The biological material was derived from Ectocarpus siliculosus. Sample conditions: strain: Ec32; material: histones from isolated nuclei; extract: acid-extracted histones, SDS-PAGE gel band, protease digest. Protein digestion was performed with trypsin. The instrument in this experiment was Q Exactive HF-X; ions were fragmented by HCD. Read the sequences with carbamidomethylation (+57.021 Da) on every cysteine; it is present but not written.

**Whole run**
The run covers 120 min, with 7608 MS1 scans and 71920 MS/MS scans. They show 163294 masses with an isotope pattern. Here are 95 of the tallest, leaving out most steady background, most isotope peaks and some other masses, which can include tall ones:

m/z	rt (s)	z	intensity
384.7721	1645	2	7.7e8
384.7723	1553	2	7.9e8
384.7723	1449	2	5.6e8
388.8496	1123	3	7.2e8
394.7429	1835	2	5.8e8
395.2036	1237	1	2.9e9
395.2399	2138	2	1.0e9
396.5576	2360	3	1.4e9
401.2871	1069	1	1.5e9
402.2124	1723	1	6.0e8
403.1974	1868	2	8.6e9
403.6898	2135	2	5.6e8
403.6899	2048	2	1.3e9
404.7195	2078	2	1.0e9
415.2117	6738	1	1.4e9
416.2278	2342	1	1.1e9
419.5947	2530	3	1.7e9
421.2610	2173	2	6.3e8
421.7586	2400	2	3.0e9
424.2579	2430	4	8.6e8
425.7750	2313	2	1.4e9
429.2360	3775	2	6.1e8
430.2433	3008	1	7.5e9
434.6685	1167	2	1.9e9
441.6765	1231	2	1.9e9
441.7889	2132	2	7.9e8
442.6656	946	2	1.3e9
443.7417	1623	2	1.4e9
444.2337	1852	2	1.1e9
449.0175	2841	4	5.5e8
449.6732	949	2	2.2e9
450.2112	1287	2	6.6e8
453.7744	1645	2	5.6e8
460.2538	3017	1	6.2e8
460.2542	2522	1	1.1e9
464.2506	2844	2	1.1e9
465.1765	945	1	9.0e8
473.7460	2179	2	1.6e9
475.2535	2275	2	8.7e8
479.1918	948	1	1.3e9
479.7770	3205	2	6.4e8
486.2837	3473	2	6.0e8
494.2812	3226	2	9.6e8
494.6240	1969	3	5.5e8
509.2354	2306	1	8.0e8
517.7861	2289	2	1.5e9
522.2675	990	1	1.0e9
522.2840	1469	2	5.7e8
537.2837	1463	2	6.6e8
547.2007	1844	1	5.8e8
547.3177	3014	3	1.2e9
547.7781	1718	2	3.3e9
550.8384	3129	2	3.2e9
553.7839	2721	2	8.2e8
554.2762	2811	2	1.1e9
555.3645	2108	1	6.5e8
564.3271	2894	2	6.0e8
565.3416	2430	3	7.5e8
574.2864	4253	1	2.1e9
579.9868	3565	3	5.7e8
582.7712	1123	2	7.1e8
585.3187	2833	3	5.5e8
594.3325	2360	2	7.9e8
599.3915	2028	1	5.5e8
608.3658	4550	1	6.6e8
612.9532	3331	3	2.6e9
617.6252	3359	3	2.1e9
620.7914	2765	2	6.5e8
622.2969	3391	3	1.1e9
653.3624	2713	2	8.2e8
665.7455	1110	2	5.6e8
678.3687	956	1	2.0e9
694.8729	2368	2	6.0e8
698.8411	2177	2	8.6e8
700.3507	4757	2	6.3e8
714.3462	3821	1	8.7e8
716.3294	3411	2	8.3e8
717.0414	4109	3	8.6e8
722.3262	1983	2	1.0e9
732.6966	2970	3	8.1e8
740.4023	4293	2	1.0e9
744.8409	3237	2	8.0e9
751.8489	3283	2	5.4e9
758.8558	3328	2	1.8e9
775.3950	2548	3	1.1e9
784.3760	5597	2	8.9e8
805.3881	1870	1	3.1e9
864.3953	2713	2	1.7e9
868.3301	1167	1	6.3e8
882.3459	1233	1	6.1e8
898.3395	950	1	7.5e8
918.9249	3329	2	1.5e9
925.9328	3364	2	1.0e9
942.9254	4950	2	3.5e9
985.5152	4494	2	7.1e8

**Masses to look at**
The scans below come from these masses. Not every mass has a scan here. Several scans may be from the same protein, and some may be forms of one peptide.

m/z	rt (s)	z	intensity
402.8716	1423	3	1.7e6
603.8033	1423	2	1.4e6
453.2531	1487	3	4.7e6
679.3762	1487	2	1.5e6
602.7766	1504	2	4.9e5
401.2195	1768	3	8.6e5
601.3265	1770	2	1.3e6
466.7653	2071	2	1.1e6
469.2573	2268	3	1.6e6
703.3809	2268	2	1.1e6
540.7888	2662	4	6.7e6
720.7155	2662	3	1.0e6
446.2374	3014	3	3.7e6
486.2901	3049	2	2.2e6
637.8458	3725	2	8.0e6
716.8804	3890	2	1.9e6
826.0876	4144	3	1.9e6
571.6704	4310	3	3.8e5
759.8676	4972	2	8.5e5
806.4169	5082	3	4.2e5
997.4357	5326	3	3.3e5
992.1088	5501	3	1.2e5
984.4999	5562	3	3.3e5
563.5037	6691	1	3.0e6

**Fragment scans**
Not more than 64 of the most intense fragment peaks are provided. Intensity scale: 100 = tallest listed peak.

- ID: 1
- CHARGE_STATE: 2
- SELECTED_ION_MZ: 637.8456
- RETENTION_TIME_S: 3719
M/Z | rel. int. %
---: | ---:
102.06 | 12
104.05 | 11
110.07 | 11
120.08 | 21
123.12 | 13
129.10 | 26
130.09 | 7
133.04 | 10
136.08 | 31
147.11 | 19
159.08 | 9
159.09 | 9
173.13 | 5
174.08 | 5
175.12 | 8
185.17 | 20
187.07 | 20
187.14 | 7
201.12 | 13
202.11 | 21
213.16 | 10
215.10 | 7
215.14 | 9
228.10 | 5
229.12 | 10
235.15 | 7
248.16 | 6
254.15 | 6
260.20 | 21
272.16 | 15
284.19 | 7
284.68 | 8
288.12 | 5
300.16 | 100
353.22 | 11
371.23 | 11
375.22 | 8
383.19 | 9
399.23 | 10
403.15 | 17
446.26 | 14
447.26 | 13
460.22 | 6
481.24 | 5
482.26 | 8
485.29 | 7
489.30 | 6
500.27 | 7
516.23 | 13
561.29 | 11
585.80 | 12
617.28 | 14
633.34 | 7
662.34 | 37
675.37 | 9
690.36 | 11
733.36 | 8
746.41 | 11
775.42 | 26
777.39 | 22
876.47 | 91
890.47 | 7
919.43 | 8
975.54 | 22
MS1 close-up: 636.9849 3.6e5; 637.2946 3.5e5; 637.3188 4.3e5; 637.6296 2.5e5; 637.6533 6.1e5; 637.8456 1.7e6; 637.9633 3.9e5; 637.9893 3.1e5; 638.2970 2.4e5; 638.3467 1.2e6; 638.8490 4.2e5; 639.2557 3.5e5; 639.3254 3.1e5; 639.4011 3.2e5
Fragment annotation:
  147.11 y1 +K
  260.20 y2 +I
  375.22 y3 +D
  446.26 y4 +A
  561.29 y5 +D
  662.34 y6 +T
  775.42 y7 +I
  876.47 y8 +T
  975.54 y9 +V
  187.07 b2 +AD
  300.16 b3 +L
  399.23 b4 +V
  500.27 b5 +T
  129.10 y1-H2O
  130.09 y1-NH3
  482.26 b5-H2O
  159.08 a2
  272.16 a3
  371.23 a4
  173.13 int(VT-CO)
  185.17 int(LV-CO)
  187.14 int(TI-CO)
  201.12 int(VT)
  213.16 int(LV)
  215.14 int(TI)
  229.12 int(DL)
  288.12 int(TDA)
  403.15 int(TDAD)
Top hit: ADLVTITDADIK (secure, 99%)

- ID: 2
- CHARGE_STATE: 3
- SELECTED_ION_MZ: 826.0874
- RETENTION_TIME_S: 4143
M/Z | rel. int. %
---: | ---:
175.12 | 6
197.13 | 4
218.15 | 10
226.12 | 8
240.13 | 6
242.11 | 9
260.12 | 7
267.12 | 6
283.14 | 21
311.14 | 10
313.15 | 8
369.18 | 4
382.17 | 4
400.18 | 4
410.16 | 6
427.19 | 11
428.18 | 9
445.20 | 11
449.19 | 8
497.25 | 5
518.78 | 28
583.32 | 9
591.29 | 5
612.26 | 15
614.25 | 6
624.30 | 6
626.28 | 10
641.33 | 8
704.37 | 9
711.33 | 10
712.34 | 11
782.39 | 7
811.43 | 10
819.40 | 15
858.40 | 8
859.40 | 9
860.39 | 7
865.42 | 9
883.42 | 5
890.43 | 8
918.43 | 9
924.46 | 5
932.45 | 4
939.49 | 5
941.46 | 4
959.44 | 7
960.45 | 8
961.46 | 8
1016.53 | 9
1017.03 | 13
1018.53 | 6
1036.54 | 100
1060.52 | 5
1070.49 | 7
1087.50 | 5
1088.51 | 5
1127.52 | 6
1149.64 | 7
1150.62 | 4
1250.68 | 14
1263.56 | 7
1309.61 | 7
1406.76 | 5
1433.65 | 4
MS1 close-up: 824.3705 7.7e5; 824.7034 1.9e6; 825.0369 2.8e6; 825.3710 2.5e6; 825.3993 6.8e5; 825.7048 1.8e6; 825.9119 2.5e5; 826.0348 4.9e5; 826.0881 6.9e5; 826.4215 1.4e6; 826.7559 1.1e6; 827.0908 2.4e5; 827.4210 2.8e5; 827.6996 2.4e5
Fragment annotation:
  218.15 y2 +AK
  583.32 y5 +HLD
  811.43 y7 +VE
  939.49 y8 +Q
  1036.54 y9 +P
  518.78 y9^2+
  1149.64 y10 +I
  1250.68 y11 +T
  1406.76 y13 +GV
  1016.53 y18^2+
  260.12 b3 +TGT
  445.20 b5 +AN
  641.33 b7 +PV
  941.46 b9 +WN
  1070.49 b10 +E
  1127.52 b11 +G
  1018.53 y9-H2O
  242.11 b3-H2O
  313.15 b4-H2O
  427.19 b5-H2O
  428.18 b5-NH3
  624.30 b7-NH3
  1309.61 b13-H2O
  197.13 int(PV)
  226.12 int(PQ)
  400.18 int(NEGV)
  497.25 int(NPVW)
  591.29 int(PQVEH)
  704.37 int(PQVEHL)
  1017.03 y18^2+ iso1
Top hit: TGTANPVWNEGVTIPQVEHLDAK (secure, 99%)

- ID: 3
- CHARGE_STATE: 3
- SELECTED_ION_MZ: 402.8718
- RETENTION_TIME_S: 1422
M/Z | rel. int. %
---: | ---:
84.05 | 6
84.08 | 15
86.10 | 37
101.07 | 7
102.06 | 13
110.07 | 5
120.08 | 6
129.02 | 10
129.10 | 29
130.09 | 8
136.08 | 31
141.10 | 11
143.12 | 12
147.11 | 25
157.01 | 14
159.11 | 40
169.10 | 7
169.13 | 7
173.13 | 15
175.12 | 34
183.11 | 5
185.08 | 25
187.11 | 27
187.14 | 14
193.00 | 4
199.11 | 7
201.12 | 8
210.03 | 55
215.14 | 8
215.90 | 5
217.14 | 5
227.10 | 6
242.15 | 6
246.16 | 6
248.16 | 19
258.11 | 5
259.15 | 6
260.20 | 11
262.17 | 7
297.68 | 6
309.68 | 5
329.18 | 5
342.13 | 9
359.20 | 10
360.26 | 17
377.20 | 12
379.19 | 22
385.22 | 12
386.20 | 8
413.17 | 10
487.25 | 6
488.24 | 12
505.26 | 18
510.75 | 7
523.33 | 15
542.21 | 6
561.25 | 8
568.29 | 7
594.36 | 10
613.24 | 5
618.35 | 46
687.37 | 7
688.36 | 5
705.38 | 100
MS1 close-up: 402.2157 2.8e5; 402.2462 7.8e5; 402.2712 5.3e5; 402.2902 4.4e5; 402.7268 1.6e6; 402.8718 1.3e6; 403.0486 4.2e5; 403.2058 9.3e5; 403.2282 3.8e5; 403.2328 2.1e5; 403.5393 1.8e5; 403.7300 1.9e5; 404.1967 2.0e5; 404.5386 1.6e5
Fragment annotation:
  147.11 y1 +K
  360.26 y3 +AK(+14.02)
  523.33 y4 +Y
  262.17 y4^2+
  594.36 y5 +A
  297.68 y5^2+
  568.29 y10^2+
  379.19 y10^3+
  169.10 b2 +AP
  413.17 b4 +ED
  129.10 y1-H2O
  130.09 y1-NH3
  510.75 y9-H2O^2+
  141.10 a2
  84.05 immonium E-H2O
  84.08 immonium K-NH3
  102.06 immonium E
  136.08 immonium Y
Top hit: APEDAEAYAK(+14.02)K (secure, 99%)

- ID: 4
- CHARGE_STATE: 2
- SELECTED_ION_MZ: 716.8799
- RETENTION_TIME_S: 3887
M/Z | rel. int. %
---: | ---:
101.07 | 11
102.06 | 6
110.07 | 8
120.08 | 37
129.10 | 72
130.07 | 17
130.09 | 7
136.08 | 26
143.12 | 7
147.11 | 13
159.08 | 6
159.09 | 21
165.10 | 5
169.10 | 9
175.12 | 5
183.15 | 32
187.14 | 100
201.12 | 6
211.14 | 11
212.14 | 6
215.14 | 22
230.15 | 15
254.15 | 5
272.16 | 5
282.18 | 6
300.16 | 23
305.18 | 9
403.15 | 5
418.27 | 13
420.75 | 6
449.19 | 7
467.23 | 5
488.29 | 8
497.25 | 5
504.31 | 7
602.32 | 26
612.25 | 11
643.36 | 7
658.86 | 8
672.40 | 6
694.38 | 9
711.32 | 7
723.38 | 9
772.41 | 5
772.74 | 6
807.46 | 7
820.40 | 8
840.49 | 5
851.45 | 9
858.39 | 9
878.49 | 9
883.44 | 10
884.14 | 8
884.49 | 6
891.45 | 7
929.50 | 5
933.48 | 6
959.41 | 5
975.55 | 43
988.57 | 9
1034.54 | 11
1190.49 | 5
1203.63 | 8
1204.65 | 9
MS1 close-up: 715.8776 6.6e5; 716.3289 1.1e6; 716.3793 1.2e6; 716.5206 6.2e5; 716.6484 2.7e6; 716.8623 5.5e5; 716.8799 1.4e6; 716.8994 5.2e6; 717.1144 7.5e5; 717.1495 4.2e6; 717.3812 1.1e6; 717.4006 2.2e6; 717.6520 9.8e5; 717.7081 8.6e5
Compared with scan 1, this peptide measures about 158.07 Da heavier. Shared peaks include that scan's b3. Shifted by that mass: scan 1's y1 to 305.18 (y3 here), y2 to 418.27 (y4 here), y6 to 820.40 (y8 here), y7 to 933.48 (y9 here), y8 to 1034.54 (y10 here).
Fragment annotation:
  305.18 y3 +KAS
  418.27 y4 +I
  820.40 y8
  933.48 y9 +I
  1034.54 y10 +T
  300.16 b3 +ADL
  159.08 a2
  272.16 a3
Top hit: ADLVTITDADIKAS (probable, 90%)

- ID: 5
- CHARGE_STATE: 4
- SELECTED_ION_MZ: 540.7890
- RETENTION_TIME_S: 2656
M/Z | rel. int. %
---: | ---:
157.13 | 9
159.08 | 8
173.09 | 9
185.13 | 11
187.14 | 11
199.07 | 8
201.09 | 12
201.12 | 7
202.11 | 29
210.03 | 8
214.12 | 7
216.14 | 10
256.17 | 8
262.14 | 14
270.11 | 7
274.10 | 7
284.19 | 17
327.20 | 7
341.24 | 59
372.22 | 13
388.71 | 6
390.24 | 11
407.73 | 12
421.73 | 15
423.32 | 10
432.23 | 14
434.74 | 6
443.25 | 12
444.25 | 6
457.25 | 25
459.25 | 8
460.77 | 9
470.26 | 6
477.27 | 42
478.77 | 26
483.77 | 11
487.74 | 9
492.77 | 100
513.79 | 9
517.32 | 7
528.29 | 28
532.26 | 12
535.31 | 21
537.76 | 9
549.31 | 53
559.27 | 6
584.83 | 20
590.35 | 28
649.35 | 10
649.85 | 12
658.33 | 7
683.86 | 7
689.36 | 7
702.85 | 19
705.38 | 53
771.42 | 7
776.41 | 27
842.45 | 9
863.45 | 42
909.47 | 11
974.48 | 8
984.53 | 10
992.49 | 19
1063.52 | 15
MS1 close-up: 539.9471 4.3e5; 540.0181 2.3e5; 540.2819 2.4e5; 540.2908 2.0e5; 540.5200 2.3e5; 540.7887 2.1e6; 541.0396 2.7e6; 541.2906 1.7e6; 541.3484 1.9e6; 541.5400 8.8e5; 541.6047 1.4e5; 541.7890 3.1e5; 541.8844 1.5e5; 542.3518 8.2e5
Fragment annotation:
  262.14 y2 +DK
  390.24 y3 +K
  477.27 y4 +S
  590.35 y5 +L
  705.38 y6 +D
  776.41 y7 +A
  388.71 y7^2+
  863.45 y8 +S
  432.23 y8^2+
  658.33 b5
  771.42 b6 +L
  842.45 b7 +A
  421.73 b7^2+
  457.25 b8^2+ +A
  984.53 b9 +A
  492.77 b9^2+
  549.31 b10^2+ +I
  584.83 b11^2+ +A
  459.25 y4-H2O
  974.48 y9-NH3
  487.74 y9-NH3^2+
  483.77 b9-H2O^2+
  683.86 b13-NH3^2+
  157.13 int(LA-CO)
  159.08 int(SA)
  185.13 int(LA)
  201.12 int(LS)
  214.12 int(AAA)
  256.17 int(LAA)
  274.10 int(SAD)
  327.20 int(LAAA)
Top hit: M(+15.99)RKPELAAAIAQSADLSKDK isolated at M+1 (probable, 90%)

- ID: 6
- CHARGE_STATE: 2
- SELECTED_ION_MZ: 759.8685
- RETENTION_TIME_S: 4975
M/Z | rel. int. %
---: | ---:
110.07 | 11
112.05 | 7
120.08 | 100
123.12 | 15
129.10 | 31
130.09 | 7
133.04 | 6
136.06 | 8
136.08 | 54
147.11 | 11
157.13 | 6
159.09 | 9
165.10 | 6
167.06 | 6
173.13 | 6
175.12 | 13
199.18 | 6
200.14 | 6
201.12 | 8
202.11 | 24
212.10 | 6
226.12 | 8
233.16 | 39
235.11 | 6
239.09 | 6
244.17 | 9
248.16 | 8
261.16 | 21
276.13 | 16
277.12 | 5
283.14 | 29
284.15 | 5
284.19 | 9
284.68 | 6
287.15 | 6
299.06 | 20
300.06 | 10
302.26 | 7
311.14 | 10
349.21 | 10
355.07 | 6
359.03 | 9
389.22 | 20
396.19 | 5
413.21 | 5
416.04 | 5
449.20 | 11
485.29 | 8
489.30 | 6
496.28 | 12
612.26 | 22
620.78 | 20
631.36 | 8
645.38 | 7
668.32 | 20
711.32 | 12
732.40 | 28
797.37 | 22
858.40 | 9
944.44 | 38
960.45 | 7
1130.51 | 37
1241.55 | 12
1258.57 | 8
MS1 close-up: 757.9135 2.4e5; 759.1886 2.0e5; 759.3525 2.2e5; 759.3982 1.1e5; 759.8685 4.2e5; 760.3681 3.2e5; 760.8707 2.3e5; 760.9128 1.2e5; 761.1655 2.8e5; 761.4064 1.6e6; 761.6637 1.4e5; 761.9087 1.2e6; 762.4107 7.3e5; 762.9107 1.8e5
Fragment annotation:
  147.11 y1 +K
  248.16 y2 +T
  349.21 y3 +T
  496.28 y4 +F
  668.32 y6 +GD
  797.37 y7 +E
  944.44 y8 +F
  1130.51 y9 +W
  1258.57 y10 +Q
  261.16 b2 +IF
  389.22 b3 +Q
  129.10 y1-H2O
  130.09 y1-NH3
  1241.55 y10-NH3
  620.78 y10-H2O^2+
  233.16 a2
  276.13 int(FQ)
  277.12 int(FE)
  120.08 immonium F
  159.09 immonium W
Top hit: IFQWFEGDFTTK (secure, 99%)

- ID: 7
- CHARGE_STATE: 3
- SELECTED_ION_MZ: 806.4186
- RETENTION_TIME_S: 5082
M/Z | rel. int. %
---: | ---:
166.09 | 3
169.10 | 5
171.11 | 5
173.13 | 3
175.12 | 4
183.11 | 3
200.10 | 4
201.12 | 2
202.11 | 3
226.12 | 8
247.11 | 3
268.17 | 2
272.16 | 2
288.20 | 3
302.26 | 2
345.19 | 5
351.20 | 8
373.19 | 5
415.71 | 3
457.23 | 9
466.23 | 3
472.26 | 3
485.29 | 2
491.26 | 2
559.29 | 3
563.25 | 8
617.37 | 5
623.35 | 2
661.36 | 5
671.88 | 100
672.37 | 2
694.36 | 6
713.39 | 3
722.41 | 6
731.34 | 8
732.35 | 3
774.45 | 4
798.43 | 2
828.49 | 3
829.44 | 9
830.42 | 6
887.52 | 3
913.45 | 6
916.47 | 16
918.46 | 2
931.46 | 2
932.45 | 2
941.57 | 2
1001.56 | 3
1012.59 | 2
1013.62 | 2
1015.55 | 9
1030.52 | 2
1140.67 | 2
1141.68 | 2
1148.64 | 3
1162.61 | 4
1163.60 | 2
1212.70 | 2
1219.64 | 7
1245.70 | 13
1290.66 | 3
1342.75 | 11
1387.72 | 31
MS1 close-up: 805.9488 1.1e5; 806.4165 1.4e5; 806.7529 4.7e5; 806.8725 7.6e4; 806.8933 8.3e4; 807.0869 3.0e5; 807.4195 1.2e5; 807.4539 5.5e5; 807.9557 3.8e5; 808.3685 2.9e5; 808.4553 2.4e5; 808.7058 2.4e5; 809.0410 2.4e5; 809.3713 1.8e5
Fragment annotation:
  175.12 y1 +R
  288.20 y2 +L
  617.37 y5 +LSE
  829.44 y7 +PD
  916.47 y8 +S
  1015.55 y9 +V
  1162.61 y10 +F
  1219.64 y11 +G
  1290.66 y12 +A
  1387.72 y13 +P
  694.36 y13^2+
  247.11 b2 +VM(+15.99)
  563.25 b6
  731.34 b8 +PA
  830.42 b9 +V
  931.46 b10 +T
  1030.52 b11 +V
  183.11 b2-CH4SO
  913.45 b10-H2O
  226.12 int(GAP)
  268.17 int(PAV)
  272.16 int(AVT)
  373.19 int(PAGF)
  472.26 int(PAGFV)
Top hit: VM(+15.99)STGAPAVTVPAGFVSPDLSELR (secure, 99%)

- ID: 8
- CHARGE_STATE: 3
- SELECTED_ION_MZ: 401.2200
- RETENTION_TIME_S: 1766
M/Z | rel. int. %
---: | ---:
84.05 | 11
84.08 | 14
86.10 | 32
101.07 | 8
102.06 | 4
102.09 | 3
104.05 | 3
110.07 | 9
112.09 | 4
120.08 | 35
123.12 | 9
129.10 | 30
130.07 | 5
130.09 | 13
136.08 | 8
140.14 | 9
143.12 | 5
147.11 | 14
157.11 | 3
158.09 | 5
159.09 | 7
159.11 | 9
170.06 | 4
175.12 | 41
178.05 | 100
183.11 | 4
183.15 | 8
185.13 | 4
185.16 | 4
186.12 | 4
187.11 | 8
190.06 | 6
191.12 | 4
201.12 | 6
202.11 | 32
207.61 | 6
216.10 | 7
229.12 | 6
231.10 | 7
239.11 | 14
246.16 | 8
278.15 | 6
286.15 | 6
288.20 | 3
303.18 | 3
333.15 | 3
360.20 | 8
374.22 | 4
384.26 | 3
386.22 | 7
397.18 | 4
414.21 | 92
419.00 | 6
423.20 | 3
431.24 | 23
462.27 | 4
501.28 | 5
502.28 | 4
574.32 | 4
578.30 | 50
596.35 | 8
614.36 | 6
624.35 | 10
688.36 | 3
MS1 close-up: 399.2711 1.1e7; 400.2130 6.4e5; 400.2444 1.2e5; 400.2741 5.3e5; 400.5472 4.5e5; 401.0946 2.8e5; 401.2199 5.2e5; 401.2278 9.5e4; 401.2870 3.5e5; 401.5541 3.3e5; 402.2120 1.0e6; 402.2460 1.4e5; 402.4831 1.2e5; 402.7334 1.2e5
Fragment annotation:
  175.12 y1 +R
  246.16 y2 +A
  360.20 y3 +N
  431.24 y4 +A
  578.30 y5 +F
  286.15 b2 +RE
  414.21 b3 +Q
  207.61 b3^2+
  624.35 b5 +PL
  157.11 y1-H2O
  158.09 y1-NH3
  397.18 b3-NH3
  596.35 a5
  333.15 int(FAN)
  84.05 immonium E-H2O
  86.10 immonium L/I
  101.07 immonium Q
  102.06 immonium E
  112.09 immonium R-NH3
  120.08 immonium F
Top hit: REQPLFANAR (secure, 99%)

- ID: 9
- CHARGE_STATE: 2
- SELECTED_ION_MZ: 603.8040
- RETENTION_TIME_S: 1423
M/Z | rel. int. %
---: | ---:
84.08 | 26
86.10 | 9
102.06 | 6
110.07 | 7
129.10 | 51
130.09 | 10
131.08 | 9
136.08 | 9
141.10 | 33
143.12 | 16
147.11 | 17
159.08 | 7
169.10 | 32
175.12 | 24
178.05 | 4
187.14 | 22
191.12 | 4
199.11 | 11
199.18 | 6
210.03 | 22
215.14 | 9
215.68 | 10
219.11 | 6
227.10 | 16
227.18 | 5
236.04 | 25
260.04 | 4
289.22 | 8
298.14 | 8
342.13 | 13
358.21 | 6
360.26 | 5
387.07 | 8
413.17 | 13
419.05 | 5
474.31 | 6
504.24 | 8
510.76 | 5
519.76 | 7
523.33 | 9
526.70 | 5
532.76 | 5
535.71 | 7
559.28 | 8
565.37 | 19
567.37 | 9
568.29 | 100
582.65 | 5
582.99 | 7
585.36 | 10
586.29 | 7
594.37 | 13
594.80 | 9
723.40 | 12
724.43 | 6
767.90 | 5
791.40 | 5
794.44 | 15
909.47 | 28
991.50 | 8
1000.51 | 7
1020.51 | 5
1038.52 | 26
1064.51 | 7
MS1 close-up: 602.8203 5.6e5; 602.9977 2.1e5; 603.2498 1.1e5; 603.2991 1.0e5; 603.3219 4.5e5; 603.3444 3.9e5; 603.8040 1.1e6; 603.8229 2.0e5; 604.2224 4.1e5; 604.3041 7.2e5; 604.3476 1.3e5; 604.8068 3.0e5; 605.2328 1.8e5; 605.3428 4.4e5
The same neutral mass as scan 3, in a different charge state and at about the same time. Shared peaks include that scan's b2, b4, y1, y3, y4, y5 and y10^2+.
Fragment annotation:
  147.11 y1 +K
  289.22 y2 +K(+14.02)
  360.26 y3 +A
  523.33 y4 +Y
  594.37 y5 +A
  723.40 y6 +E
  794.44 y7 +A
  909.47 y8 +D
  1038.52 y9 +E
  519.76 y9^2+
  568.29 y10^2+ +P
  169.10 b2 +AP
  298.14 b3 +E
  413.17 b4 +D
  129.10 y1-H2O
  130.09 y1-NH3
  1020.51 y9-H2O
  510.76 y9-H2O^2+
  559.28 y10-H2O^2+
  141.10 a2
  594.80 precursor-H2O^2+
  199.11 int(PE-CO)
  227.10 int(PE)
  342.13 int(PED)
  84.08 immonium K-NH3
  102.06 immonium E
  136.08 immonium Y
Top hit: APEDAEAYAK(+14.02)K (secure, 99%)

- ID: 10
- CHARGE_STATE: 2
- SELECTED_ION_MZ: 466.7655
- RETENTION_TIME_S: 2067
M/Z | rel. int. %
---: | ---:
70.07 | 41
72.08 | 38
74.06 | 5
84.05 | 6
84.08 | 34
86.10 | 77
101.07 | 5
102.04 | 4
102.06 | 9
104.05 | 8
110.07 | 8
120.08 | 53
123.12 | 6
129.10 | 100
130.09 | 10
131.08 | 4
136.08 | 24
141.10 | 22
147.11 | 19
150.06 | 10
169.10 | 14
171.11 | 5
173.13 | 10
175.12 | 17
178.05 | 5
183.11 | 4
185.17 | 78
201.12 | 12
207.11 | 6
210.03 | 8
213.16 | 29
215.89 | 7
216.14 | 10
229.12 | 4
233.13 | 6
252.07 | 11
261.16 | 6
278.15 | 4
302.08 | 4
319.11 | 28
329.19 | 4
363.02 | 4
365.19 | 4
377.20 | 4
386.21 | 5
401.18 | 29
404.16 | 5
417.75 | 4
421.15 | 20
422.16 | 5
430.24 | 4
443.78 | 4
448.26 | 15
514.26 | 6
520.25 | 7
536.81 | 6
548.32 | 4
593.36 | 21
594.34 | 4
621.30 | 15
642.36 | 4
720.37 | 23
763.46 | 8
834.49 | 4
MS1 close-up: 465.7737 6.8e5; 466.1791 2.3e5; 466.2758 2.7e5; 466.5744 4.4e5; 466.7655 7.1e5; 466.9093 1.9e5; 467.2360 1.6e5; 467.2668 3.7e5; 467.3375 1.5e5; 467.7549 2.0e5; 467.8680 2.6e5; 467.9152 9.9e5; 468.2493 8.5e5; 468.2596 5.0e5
Fragment annotation:
  147.11 y1 +K
  261.16 y2 +N
  520.25 y4 +VC
  621.30 y5 +T
  720.37 y6 +V
  213.16 b2 +LV
  129.10 y1-H2O
  130.09 y1-NH3
  404.16 y3-NH3
  185.17 a2
  72.08 immonium V
  74.06 immonium T
  84.08 immonium K-NH3
  86.10 immonium L/I
Top hit: LVVTVCNK (favoured, 80%); else another sequence or form (outside chance, 20%)

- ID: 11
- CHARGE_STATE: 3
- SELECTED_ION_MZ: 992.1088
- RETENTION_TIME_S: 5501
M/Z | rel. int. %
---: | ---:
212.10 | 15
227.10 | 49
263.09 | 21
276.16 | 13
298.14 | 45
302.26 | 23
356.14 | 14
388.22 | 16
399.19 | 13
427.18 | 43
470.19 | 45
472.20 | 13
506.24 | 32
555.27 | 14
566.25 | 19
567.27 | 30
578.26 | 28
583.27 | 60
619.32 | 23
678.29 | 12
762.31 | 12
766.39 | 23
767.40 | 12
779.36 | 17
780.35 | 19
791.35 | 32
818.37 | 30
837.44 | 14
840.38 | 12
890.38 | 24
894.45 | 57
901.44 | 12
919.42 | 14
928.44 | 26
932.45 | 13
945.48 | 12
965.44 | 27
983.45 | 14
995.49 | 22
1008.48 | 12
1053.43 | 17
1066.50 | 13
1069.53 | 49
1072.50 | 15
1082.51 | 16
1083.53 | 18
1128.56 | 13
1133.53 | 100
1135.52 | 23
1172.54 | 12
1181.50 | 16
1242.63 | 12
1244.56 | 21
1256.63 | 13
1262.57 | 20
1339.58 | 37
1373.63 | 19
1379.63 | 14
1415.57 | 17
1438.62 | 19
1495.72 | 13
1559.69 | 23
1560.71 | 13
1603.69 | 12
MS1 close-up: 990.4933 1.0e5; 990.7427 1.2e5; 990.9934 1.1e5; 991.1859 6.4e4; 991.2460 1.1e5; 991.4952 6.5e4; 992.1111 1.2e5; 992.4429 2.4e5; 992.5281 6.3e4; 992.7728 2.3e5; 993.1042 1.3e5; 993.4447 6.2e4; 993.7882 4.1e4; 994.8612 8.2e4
Fragment annotation:
  818.37 y6
  965.44 y7 +F
  1133.53 y9 +PA
  567.27 y9^2+
  1262.57 y10 +E
  1559.69 y13 +PEA
  780.35 y13^2+
  263.09 b2 +MM
  762.31 b6
  890.38 b7 +Q
  1053.43 b8 +Y
  1181.50 b9 +Q
  1415.57 b11 +FS
  901.44 y7-CH4SO
  1069.53 y9-CH4SO
  1244.56 y10-H2O
  298.14 int(PEA)
  427.18 int(PEAE)
Top hit: MMLEEQQYQFSPEAEPAFFDYVM(+15.99)K (probable, 90%)

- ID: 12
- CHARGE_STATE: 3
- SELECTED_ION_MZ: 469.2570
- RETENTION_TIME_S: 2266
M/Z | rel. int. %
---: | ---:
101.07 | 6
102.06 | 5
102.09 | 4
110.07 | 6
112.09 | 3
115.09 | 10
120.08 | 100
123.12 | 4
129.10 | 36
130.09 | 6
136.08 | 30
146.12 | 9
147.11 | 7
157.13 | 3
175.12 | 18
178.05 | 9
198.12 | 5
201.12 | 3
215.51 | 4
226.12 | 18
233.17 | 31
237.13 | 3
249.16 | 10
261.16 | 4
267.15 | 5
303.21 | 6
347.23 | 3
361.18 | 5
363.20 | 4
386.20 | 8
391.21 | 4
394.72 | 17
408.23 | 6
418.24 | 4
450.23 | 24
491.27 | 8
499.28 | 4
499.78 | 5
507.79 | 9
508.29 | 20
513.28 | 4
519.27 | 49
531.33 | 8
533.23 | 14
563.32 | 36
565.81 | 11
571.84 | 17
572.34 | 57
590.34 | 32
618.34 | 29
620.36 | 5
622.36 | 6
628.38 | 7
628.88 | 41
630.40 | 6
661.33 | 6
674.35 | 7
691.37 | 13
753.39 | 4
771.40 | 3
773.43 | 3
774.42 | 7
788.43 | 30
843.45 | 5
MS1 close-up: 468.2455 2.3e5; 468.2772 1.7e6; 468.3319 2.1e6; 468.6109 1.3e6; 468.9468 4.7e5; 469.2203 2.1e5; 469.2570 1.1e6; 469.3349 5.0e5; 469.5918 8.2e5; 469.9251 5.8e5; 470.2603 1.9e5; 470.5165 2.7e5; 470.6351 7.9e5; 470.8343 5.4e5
Fragment annotation:
  175.12 y1 +R
  363.20 y3 +TS
  450.23 y4 +S
  563.32 y5 +L
  691.37 y6 +Q
  788.43 y7 +P
  394.72 y7^2+
  391.21 b3 +RFS
  519.27 b4 +Q
  618.34 b5 +V
  843.45 b7 +PQ
  674.35 y6-NH3
  771.40 y7-NH3
  386.20 y7-NH3^2+
  513.28 b9-H2O^2+
  491.27 a4
  590.34 a5
  198.12 int(PQ-CO)
  201.12 int(LS)
  226.12 int(PQ)
  101.07 immonium Q
  112.09 immonium R-NH3
  120.08 immonium F
Top hit: RFSQVPQLSTSR (secure, 99%)
Another precursor seems to contribute: FLQRVEVLDRK, charge 3, m/z 468.28; its peaks: y1 147.11, b2 261.16, y2 303.21, y3 418.24, y4 531.33, y5 630.40, b6 773.43

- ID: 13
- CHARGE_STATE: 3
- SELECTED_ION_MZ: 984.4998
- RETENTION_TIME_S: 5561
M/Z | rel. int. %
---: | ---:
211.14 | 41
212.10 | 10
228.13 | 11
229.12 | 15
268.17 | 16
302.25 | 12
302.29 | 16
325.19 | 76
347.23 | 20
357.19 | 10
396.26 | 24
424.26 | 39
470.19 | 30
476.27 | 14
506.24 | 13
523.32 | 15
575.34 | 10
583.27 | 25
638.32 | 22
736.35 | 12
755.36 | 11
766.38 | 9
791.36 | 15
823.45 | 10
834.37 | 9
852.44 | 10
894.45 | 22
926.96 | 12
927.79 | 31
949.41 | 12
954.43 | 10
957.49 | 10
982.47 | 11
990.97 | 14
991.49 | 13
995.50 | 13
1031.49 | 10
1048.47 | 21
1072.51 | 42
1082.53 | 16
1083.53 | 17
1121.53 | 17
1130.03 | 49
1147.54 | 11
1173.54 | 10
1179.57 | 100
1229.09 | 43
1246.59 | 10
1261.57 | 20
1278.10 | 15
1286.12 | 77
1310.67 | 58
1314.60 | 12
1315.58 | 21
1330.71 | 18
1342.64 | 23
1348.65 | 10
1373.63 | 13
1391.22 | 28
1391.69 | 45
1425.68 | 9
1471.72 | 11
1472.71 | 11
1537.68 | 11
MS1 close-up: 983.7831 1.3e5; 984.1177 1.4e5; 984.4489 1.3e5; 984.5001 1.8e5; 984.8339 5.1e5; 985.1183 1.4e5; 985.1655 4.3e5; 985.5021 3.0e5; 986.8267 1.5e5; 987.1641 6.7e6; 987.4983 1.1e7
Fragment annotation:
  347.23 y3 +SLK
  476.27 y4 +E
  575.34 y5 +V
  823.45 y7 +TF
  1310.67 y11
  1425.68 y12 +D
  990.97 y17^2+
  1072.51 y18^2+ +Y
  1130.03 y19^2+ +D
  1179.57 y20^2+ +V
  1229.09 y21^2+ +V
  1286.12 y22^2+ +N
  1342.64 y23^2+ +L
  927.79 y24^3+ +P
  268.17 b3 +GIP
  926.96 b17^2+
  1082.53 y9-NH3
  982.47 y17-NH3^2+
  1121.53 y19-NH3^2+
  991.49 b18-H2O^2+
  211.14 int(IP)
  212.10 int(PN)
  228.13 int(LN)
  229.12 int(VE)
  325.19 int(PLN)
  424.26 int(PLNV)
  523.32 int(PLNVV)
  1083.53 y9-NH3 iso1
Top hit: GIPLNVVDYQGVRDDPNFETFVESLK (secure, 99%)

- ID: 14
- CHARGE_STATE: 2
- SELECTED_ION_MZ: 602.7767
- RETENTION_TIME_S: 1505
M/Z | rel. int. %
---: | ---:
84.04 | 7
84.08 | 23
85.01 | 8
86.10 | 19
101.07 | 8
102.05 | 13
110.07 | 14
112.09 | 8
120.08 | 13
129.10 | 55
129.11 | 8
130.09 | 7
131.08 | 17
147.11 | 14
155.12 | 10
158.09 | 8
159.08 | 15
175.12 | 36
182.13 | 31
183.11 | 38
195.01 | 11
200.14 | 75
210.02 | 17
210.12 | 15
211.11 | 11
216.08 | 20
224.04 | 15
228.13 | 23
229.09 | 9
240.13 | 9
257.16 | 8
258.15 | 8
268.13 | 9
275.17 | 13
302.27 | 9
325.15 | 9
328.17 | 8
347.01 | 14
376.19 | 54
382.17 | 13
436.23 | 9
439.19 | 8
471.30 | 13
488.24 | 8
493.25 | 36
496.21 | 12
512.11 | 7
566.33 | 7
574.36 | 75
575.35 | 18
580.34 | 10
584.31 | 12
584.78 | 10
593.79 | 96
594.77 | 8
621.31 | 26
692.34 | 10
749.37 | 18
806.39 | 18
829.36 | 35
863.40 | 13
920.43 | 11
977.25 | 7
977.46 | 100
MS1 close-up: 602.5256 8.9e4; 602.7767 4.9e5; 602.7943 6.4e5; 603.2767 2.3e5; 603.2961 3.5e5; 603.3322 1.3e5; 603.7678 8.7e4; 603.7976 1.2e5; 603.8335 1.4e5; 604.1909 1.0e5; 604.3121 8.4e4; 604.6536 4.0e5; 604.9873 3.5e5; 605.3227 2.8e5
Fragment annotation:
  175.12 y1 +R
  376.19 y4 +SGG
  829.36 b7
  158.09 y1-NH3
  84.04 a1
  101.07 immonium Q
  112.09 immonium R-NH3
  120.08 immonium F
  129.11 immonium R
Top hit: (-17.03)-QANRNFDSGGR (outside chance, 30%); else another sequence or form (favoured, 70%)

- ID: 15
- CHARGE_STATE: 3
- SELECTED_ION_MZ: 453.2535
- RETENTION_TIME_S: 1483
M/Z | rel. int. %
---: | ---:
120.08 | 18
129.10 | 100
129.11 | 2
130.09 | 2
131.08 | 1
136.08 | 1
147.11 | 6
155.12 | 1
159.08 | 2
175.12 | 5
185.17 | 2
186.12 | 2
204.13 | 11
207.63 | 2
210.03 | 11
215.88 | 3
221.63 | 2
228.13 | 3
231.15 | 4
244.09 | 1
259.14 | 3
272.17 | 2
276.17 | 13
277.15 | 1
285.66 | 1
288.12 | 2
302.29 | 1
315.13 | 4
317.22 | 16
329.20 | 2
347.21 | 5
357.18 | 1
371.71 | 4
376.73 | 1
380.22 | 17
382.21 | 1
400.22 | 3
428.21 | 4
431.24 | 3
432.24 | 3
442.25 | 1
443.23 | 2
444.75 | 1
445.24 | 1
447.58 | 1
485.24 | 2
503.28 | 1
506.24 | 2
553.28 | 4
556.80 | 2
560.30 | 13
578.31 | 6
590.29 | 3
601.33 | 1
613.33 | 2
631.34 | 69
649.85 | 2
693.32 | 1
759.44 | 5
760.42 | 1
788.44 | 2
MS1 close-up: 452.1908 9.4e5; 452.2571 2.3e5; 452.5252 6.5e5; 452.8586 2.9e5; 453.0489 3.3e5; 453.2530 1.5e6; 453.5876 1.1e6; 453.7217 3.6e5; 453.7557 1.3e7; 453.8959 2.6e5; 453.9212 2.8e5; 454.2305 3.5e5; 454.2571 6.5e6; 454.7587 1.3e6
Relative to scan 8, this peptide measures about 156.10 Da heavier. Recurring here: that scan's y1, y4 and y5. Moved by the same mass, divided by the ion's charge: that scan's b2 to 442.25 (b3 here), b3^2+ to 285.66 (b4^2+ here).
Fragment annotation:
  175.12 y1 +R
  431.24 y4 +ANA
  578.31 y5 +F
  788.44 y7 +PL
  601.33 y10^2+ +REQ
  442.25 b3 +RRE
  221.63 b3^2+
  285.66 b4^2+ +Q
  556.80 b9^2+
  553.28 b4-NH3
  277.15 b4-NH3^2+
  129.11 a1
  447.58 precursor-NH3^3+
  120.08 immonium F
Top hit: RREQPLFANAR (probable, 90%)

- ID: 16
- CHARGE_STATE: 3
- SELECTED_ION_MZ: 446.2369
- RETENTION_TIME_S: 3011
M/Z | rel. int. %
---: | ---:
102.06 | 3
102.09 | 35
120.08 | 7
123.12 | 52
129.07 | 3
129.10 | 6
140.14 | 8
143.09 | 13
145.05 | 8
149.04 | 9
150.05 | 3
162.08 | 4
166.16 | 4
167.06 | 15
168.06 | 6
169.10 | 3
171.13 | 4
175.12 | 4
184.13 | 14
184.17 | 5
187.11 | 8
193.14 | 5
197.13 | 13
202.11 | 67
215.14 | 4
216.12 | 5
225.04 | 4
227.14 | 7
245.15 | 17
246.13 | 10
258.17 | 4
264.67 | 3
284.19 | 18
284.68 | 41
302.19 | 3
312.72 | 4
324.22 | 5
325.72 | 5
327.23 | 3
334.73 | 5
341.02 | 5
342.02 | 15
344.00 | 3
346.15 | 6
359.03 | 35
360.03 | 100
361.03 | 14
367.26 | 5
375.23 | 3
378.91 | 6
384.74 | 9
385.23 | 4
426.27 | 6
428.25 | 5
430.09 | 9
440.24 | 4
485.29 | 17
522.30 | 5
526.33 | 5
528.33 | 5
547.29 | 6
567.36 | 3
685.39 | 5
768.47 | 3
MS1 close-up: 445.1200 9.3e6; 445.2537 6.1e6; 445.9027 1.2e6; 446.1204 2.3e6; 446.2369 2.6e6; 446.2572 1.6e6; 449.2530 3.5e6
Fragment annotation:
  175.12 y1 +R
  375.23 y3 +SL
  522.30 y4 +F
  440.24 y7^2+ +NDK
  547.29 y9^2+ +DV
  102.06 a1
  215.14 a2
  120.08 immonium F
Top hit: EIDVNDKFSLR isolated at M+1 (uncertain, 45%); else another sequence or form (uncertain, 55%)

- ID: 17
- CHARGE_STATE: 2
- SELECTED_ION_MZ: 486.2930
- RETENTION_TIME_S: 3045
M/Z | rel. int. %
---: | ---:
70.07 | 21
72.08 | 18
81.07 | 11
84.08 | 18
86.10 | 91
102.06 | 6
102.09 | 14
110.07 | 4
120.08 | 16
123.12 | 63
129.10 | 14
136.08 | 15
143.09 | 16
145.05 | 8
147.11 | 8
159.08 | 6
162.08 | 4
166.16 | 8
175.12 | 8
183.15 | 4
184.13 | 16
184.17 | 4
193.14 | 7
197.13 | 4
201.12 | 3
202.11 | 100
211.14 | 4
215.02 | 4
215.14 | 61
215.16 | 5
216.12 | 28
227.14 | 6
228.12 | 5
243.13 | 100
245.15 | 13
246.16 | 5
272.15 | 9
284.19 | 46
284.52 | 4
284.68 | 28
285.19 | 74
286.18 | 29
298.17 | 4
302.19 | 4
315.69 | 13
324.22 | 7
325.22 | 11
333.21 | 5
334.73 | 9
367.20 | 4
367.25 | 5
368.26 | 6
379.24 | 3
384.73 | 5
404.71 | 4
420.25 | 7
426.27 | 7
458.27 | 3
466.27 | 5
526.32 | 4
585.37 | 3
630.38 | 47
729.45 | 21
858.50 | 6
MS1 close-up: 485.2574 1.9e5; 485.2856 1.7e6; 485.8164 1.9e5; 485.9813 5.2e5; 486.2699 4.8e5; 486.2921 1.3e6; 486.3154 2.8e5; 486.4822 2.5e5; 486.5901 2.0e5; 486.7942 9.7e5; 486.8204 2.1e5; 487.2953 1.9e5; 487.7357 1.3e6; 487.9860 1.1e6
Fragment annotation:
  147.11 y1 +K
  333.21 y3 +SV
  420.25 y4 +S
  630.38 y6 +PL
  315.69 y6^2+
  729.45 y7 +V
  858.50 y8 +E
  243.13 b2 +IE
  129.10 y1-H2O
  215.14 a2
  70.07 immonium P
  72.08 immonium V
  84.08 immonium K-NH3
  86.10 immonium L/I
  102.06 immonium E
Top hit: IEVPLSSVK (secure, 99%)

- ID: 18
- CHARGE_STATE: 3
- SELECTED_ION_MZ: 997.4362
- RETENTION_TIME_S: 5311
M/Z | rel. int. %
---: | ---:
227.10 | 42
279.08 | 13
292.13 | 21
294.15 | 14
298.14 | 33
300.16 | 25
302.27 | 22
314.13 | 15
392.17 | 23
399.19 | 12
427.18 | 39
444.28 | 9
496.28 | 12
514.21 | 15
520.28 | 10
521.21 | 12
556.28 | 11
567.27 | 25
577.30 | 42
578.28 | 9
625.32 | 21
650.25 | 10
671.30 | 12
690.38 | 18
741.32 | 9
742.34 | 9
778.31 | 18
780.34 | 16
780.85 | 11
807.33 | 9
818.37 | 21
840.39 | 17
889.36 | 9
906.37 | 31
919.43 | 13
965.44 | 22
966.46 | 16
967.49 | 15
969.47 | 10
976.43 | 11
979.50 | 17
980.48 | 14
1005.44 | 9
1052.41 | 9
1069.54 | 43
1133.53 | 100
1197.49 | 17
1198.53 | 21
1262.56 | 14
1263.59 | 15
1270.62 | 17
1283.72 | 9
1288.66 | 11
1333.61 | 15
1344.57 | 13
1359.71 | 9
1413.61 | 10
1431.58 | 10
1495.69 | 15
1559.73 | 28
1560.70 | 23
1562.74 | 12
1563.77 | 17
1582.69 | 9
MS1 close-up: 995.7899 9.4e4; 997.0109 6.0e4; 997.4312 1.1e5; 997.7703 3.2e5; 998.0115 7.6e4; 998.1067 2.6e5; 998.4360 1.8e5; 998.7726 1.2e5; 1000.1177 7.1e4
Relative to scan 11, this peptide measures about 15.98 Da heavier. Shared peaks include that scan's y6, y7, y9, y9^2+ and y10. Moved by the same mass: that scan's b6 to 778.31, b7 to 906.37, b9 to 1197.49, b11 to 1431.58.
Fragment annotation:
  294.15 y2 +M(+15.99)K
  556.28 y4 +YV
  671.30 y5 +D
  818.37 y6 +F
  965.44 y7 +F
  1133.53 y9 +PA
  567.27 y9^2+
  1262.56 y10 +E
  1333.61 y11 +A
  1559.73 y13 +PE
  279.08 b2 +MM(+15.99)
  392.17 b3 +L
  521.21 b4 +E
  650.25 b5 +E
  778.31 b6 +Q
  906.37 b7 +Q
  1197.49 b9 +YQ
  1344.57 b10 +F
  1431.58 b11 +S
  1069.54 y9-CH4SO
  889.36 b7-NH3
  1052.41 b8-NH3
  1413.61 b11-H2O
  298.14 int(PEA)
  314.13 int(SPE)
  427.18 int(PEAE)
  741.32 int(PAFFDY)
Top hit: MM(+15.99)LEEQQYQFSPEAEPAFFDYVM(+15.99)K (uncertain, 55%); else M(+15.99)MLEEQQYQFSPEAEPAFFDYVM(+15.99)K (uncertain, 45%)

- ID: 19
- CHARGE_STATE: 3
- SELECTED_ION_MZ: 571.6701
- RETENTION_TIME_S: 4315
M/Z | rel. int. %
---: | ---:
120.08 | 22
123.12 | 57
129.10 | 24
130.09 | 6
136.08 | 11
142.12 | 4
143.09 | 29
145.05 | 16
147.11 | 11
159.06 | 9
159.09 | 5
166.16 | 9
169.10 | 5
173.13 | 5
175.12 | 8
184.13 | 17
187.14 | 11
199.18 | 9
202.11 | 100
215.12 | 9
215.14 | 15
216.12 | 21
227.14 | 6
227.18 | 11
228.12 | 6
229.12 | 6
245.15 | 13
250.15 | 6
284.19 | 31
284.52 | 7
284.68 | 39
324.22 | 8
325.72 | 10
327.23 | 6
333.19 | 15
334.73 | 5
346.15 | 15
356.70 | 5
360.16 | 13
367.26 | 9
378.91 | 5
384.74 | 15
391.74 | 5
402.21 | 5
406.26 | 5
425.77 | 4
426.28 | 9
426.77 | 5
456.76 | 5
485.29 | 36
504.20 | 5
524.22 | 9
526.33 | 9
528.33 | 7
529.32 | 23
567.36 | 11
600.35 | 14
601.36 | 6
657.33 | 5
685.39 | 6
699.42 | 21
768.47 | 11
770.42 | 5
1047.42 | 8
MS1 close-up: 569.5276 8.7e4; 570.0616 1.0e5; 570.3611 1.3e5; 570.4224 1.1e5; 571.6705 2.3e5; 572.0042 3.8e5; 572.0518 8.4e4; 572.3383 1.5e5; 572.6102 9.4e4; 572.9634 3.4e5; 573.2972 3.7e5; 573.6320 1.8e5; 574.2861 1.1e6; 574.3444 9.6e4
Fragment annotation:
  147.11 y1 +K
  333.19 y2 +W
  529.32 y4 +PV
  600.35 y5 +A
  699.42 y6 +V
  215.14 b2 +IT
  129.10 y1-H2O
  130.09 y1-NH3
  526.33 b5-NH3
  187.14 a2
  159.09 immonium W
Top hit: ITSIKDIGSVVAPVWK (probable, 90%)

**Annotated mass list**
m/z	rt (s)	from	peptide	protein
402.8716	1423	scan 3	APEDAEAYAK(+14.02)K	MCP
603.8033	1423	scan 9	APEDAEAYAK(+14.02)K	MCP
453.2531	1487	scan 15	RREQPLFANAR	cbbX
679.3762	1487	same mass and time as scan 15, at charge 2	RREQPLFANAR	cbbX
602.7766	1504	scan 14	(-17.03)-QANRNFDSGGR (only a guess)	cbbX, if the peptide is right
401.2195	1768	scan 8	REQPLFANAR	cbbX
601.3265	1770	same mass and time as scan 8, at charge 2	REQPLFANAR	cbbX
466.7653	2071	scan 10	LVVTVCNK (uncertain)	C2 domain-containing protein (D7FPC3), if the peptide is right
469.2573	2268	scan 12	RFSQVPQLSTSR	MCP
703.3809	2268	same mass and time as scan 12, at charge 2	RFSQVPQLSTSR	MCP
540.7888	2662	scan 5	M(+15.99)RKPELAAAIAQSADLSKDK isolated at M+1	-
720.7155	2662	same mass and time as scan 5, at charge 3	M(+15.99)RKPELAAAIAQSADLSKDK isolated at M+1	-
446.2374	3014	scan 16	EIDVNDKFSLR isolated at M+1 (only a guess)	MCP, if the peptide is right
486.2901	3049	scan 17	IEVPLSSVK	C2 domain-containing protein (D7FPC3)
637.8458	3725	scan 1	ADLVTITDADIK	cbbX
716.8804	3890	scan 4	ADLVTITDADIKAS	cbbX
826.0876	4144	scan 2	TGTANPVWNEGVTIPQVEHLDAK	C2 domain-containing protein (D7FPC3)
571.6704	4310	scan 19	ITSIKDIGSVVAPVWK	DUF547 domain-containing protein (D8LCC9)
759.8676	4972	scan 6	IFQWFEGDFTTK	DUF547 domain-containing protein (D8LCC9)
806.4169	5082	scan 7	VM(+15.99)STGAPAVTVPAGFVSPDLSELR	C2 domain-containing protein (D7FPC3)
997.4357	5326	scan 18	MM(+15.99)LEEQQYQFSPEAEPAFFDYVM(+15.99)K (site uncertain)	cbbX
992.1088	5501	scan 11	MMLEEQQYQFSPEAEPAFFDYVM(+15.99)K	cbbX
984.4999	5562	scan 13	GIPLNVVDYQGVRDDPNFETFVESLK	DUF547 domain-containing protein (D8LCC9)
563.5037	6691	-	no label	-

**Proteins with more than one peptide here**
- Scans 1, 4, 8, 11, 15 and 18: 5 peptides of CbbX (cbbX, D1J7C8). These scans cover residues 222-256 and 284-297 of its 303 residues. Scan 14 may belong here too.
- Scans 2, 7 and 17: 3 peptides of C2 domain-containing protein (Esi_0188_0034, D7FPC3). These scans cover residues 204-227, 279-301 and 321-329 of its 362 residues. Scan 10 may belong here too.
- Scans 3, 9 and 12: 2 peptides of Metacapase (MCP, D7G0P1). These scans cover residues 44-54 and 127-138 of its 363 residues. Scan 16 may belong here too.
- Scans 6, 13 and 19: 3 peptides of DUF547 domain-containing protein (Esi_0100_0095, D8LCC9). These scans cover residues 64-89, 132-147 and 237-248 of its 302 residues.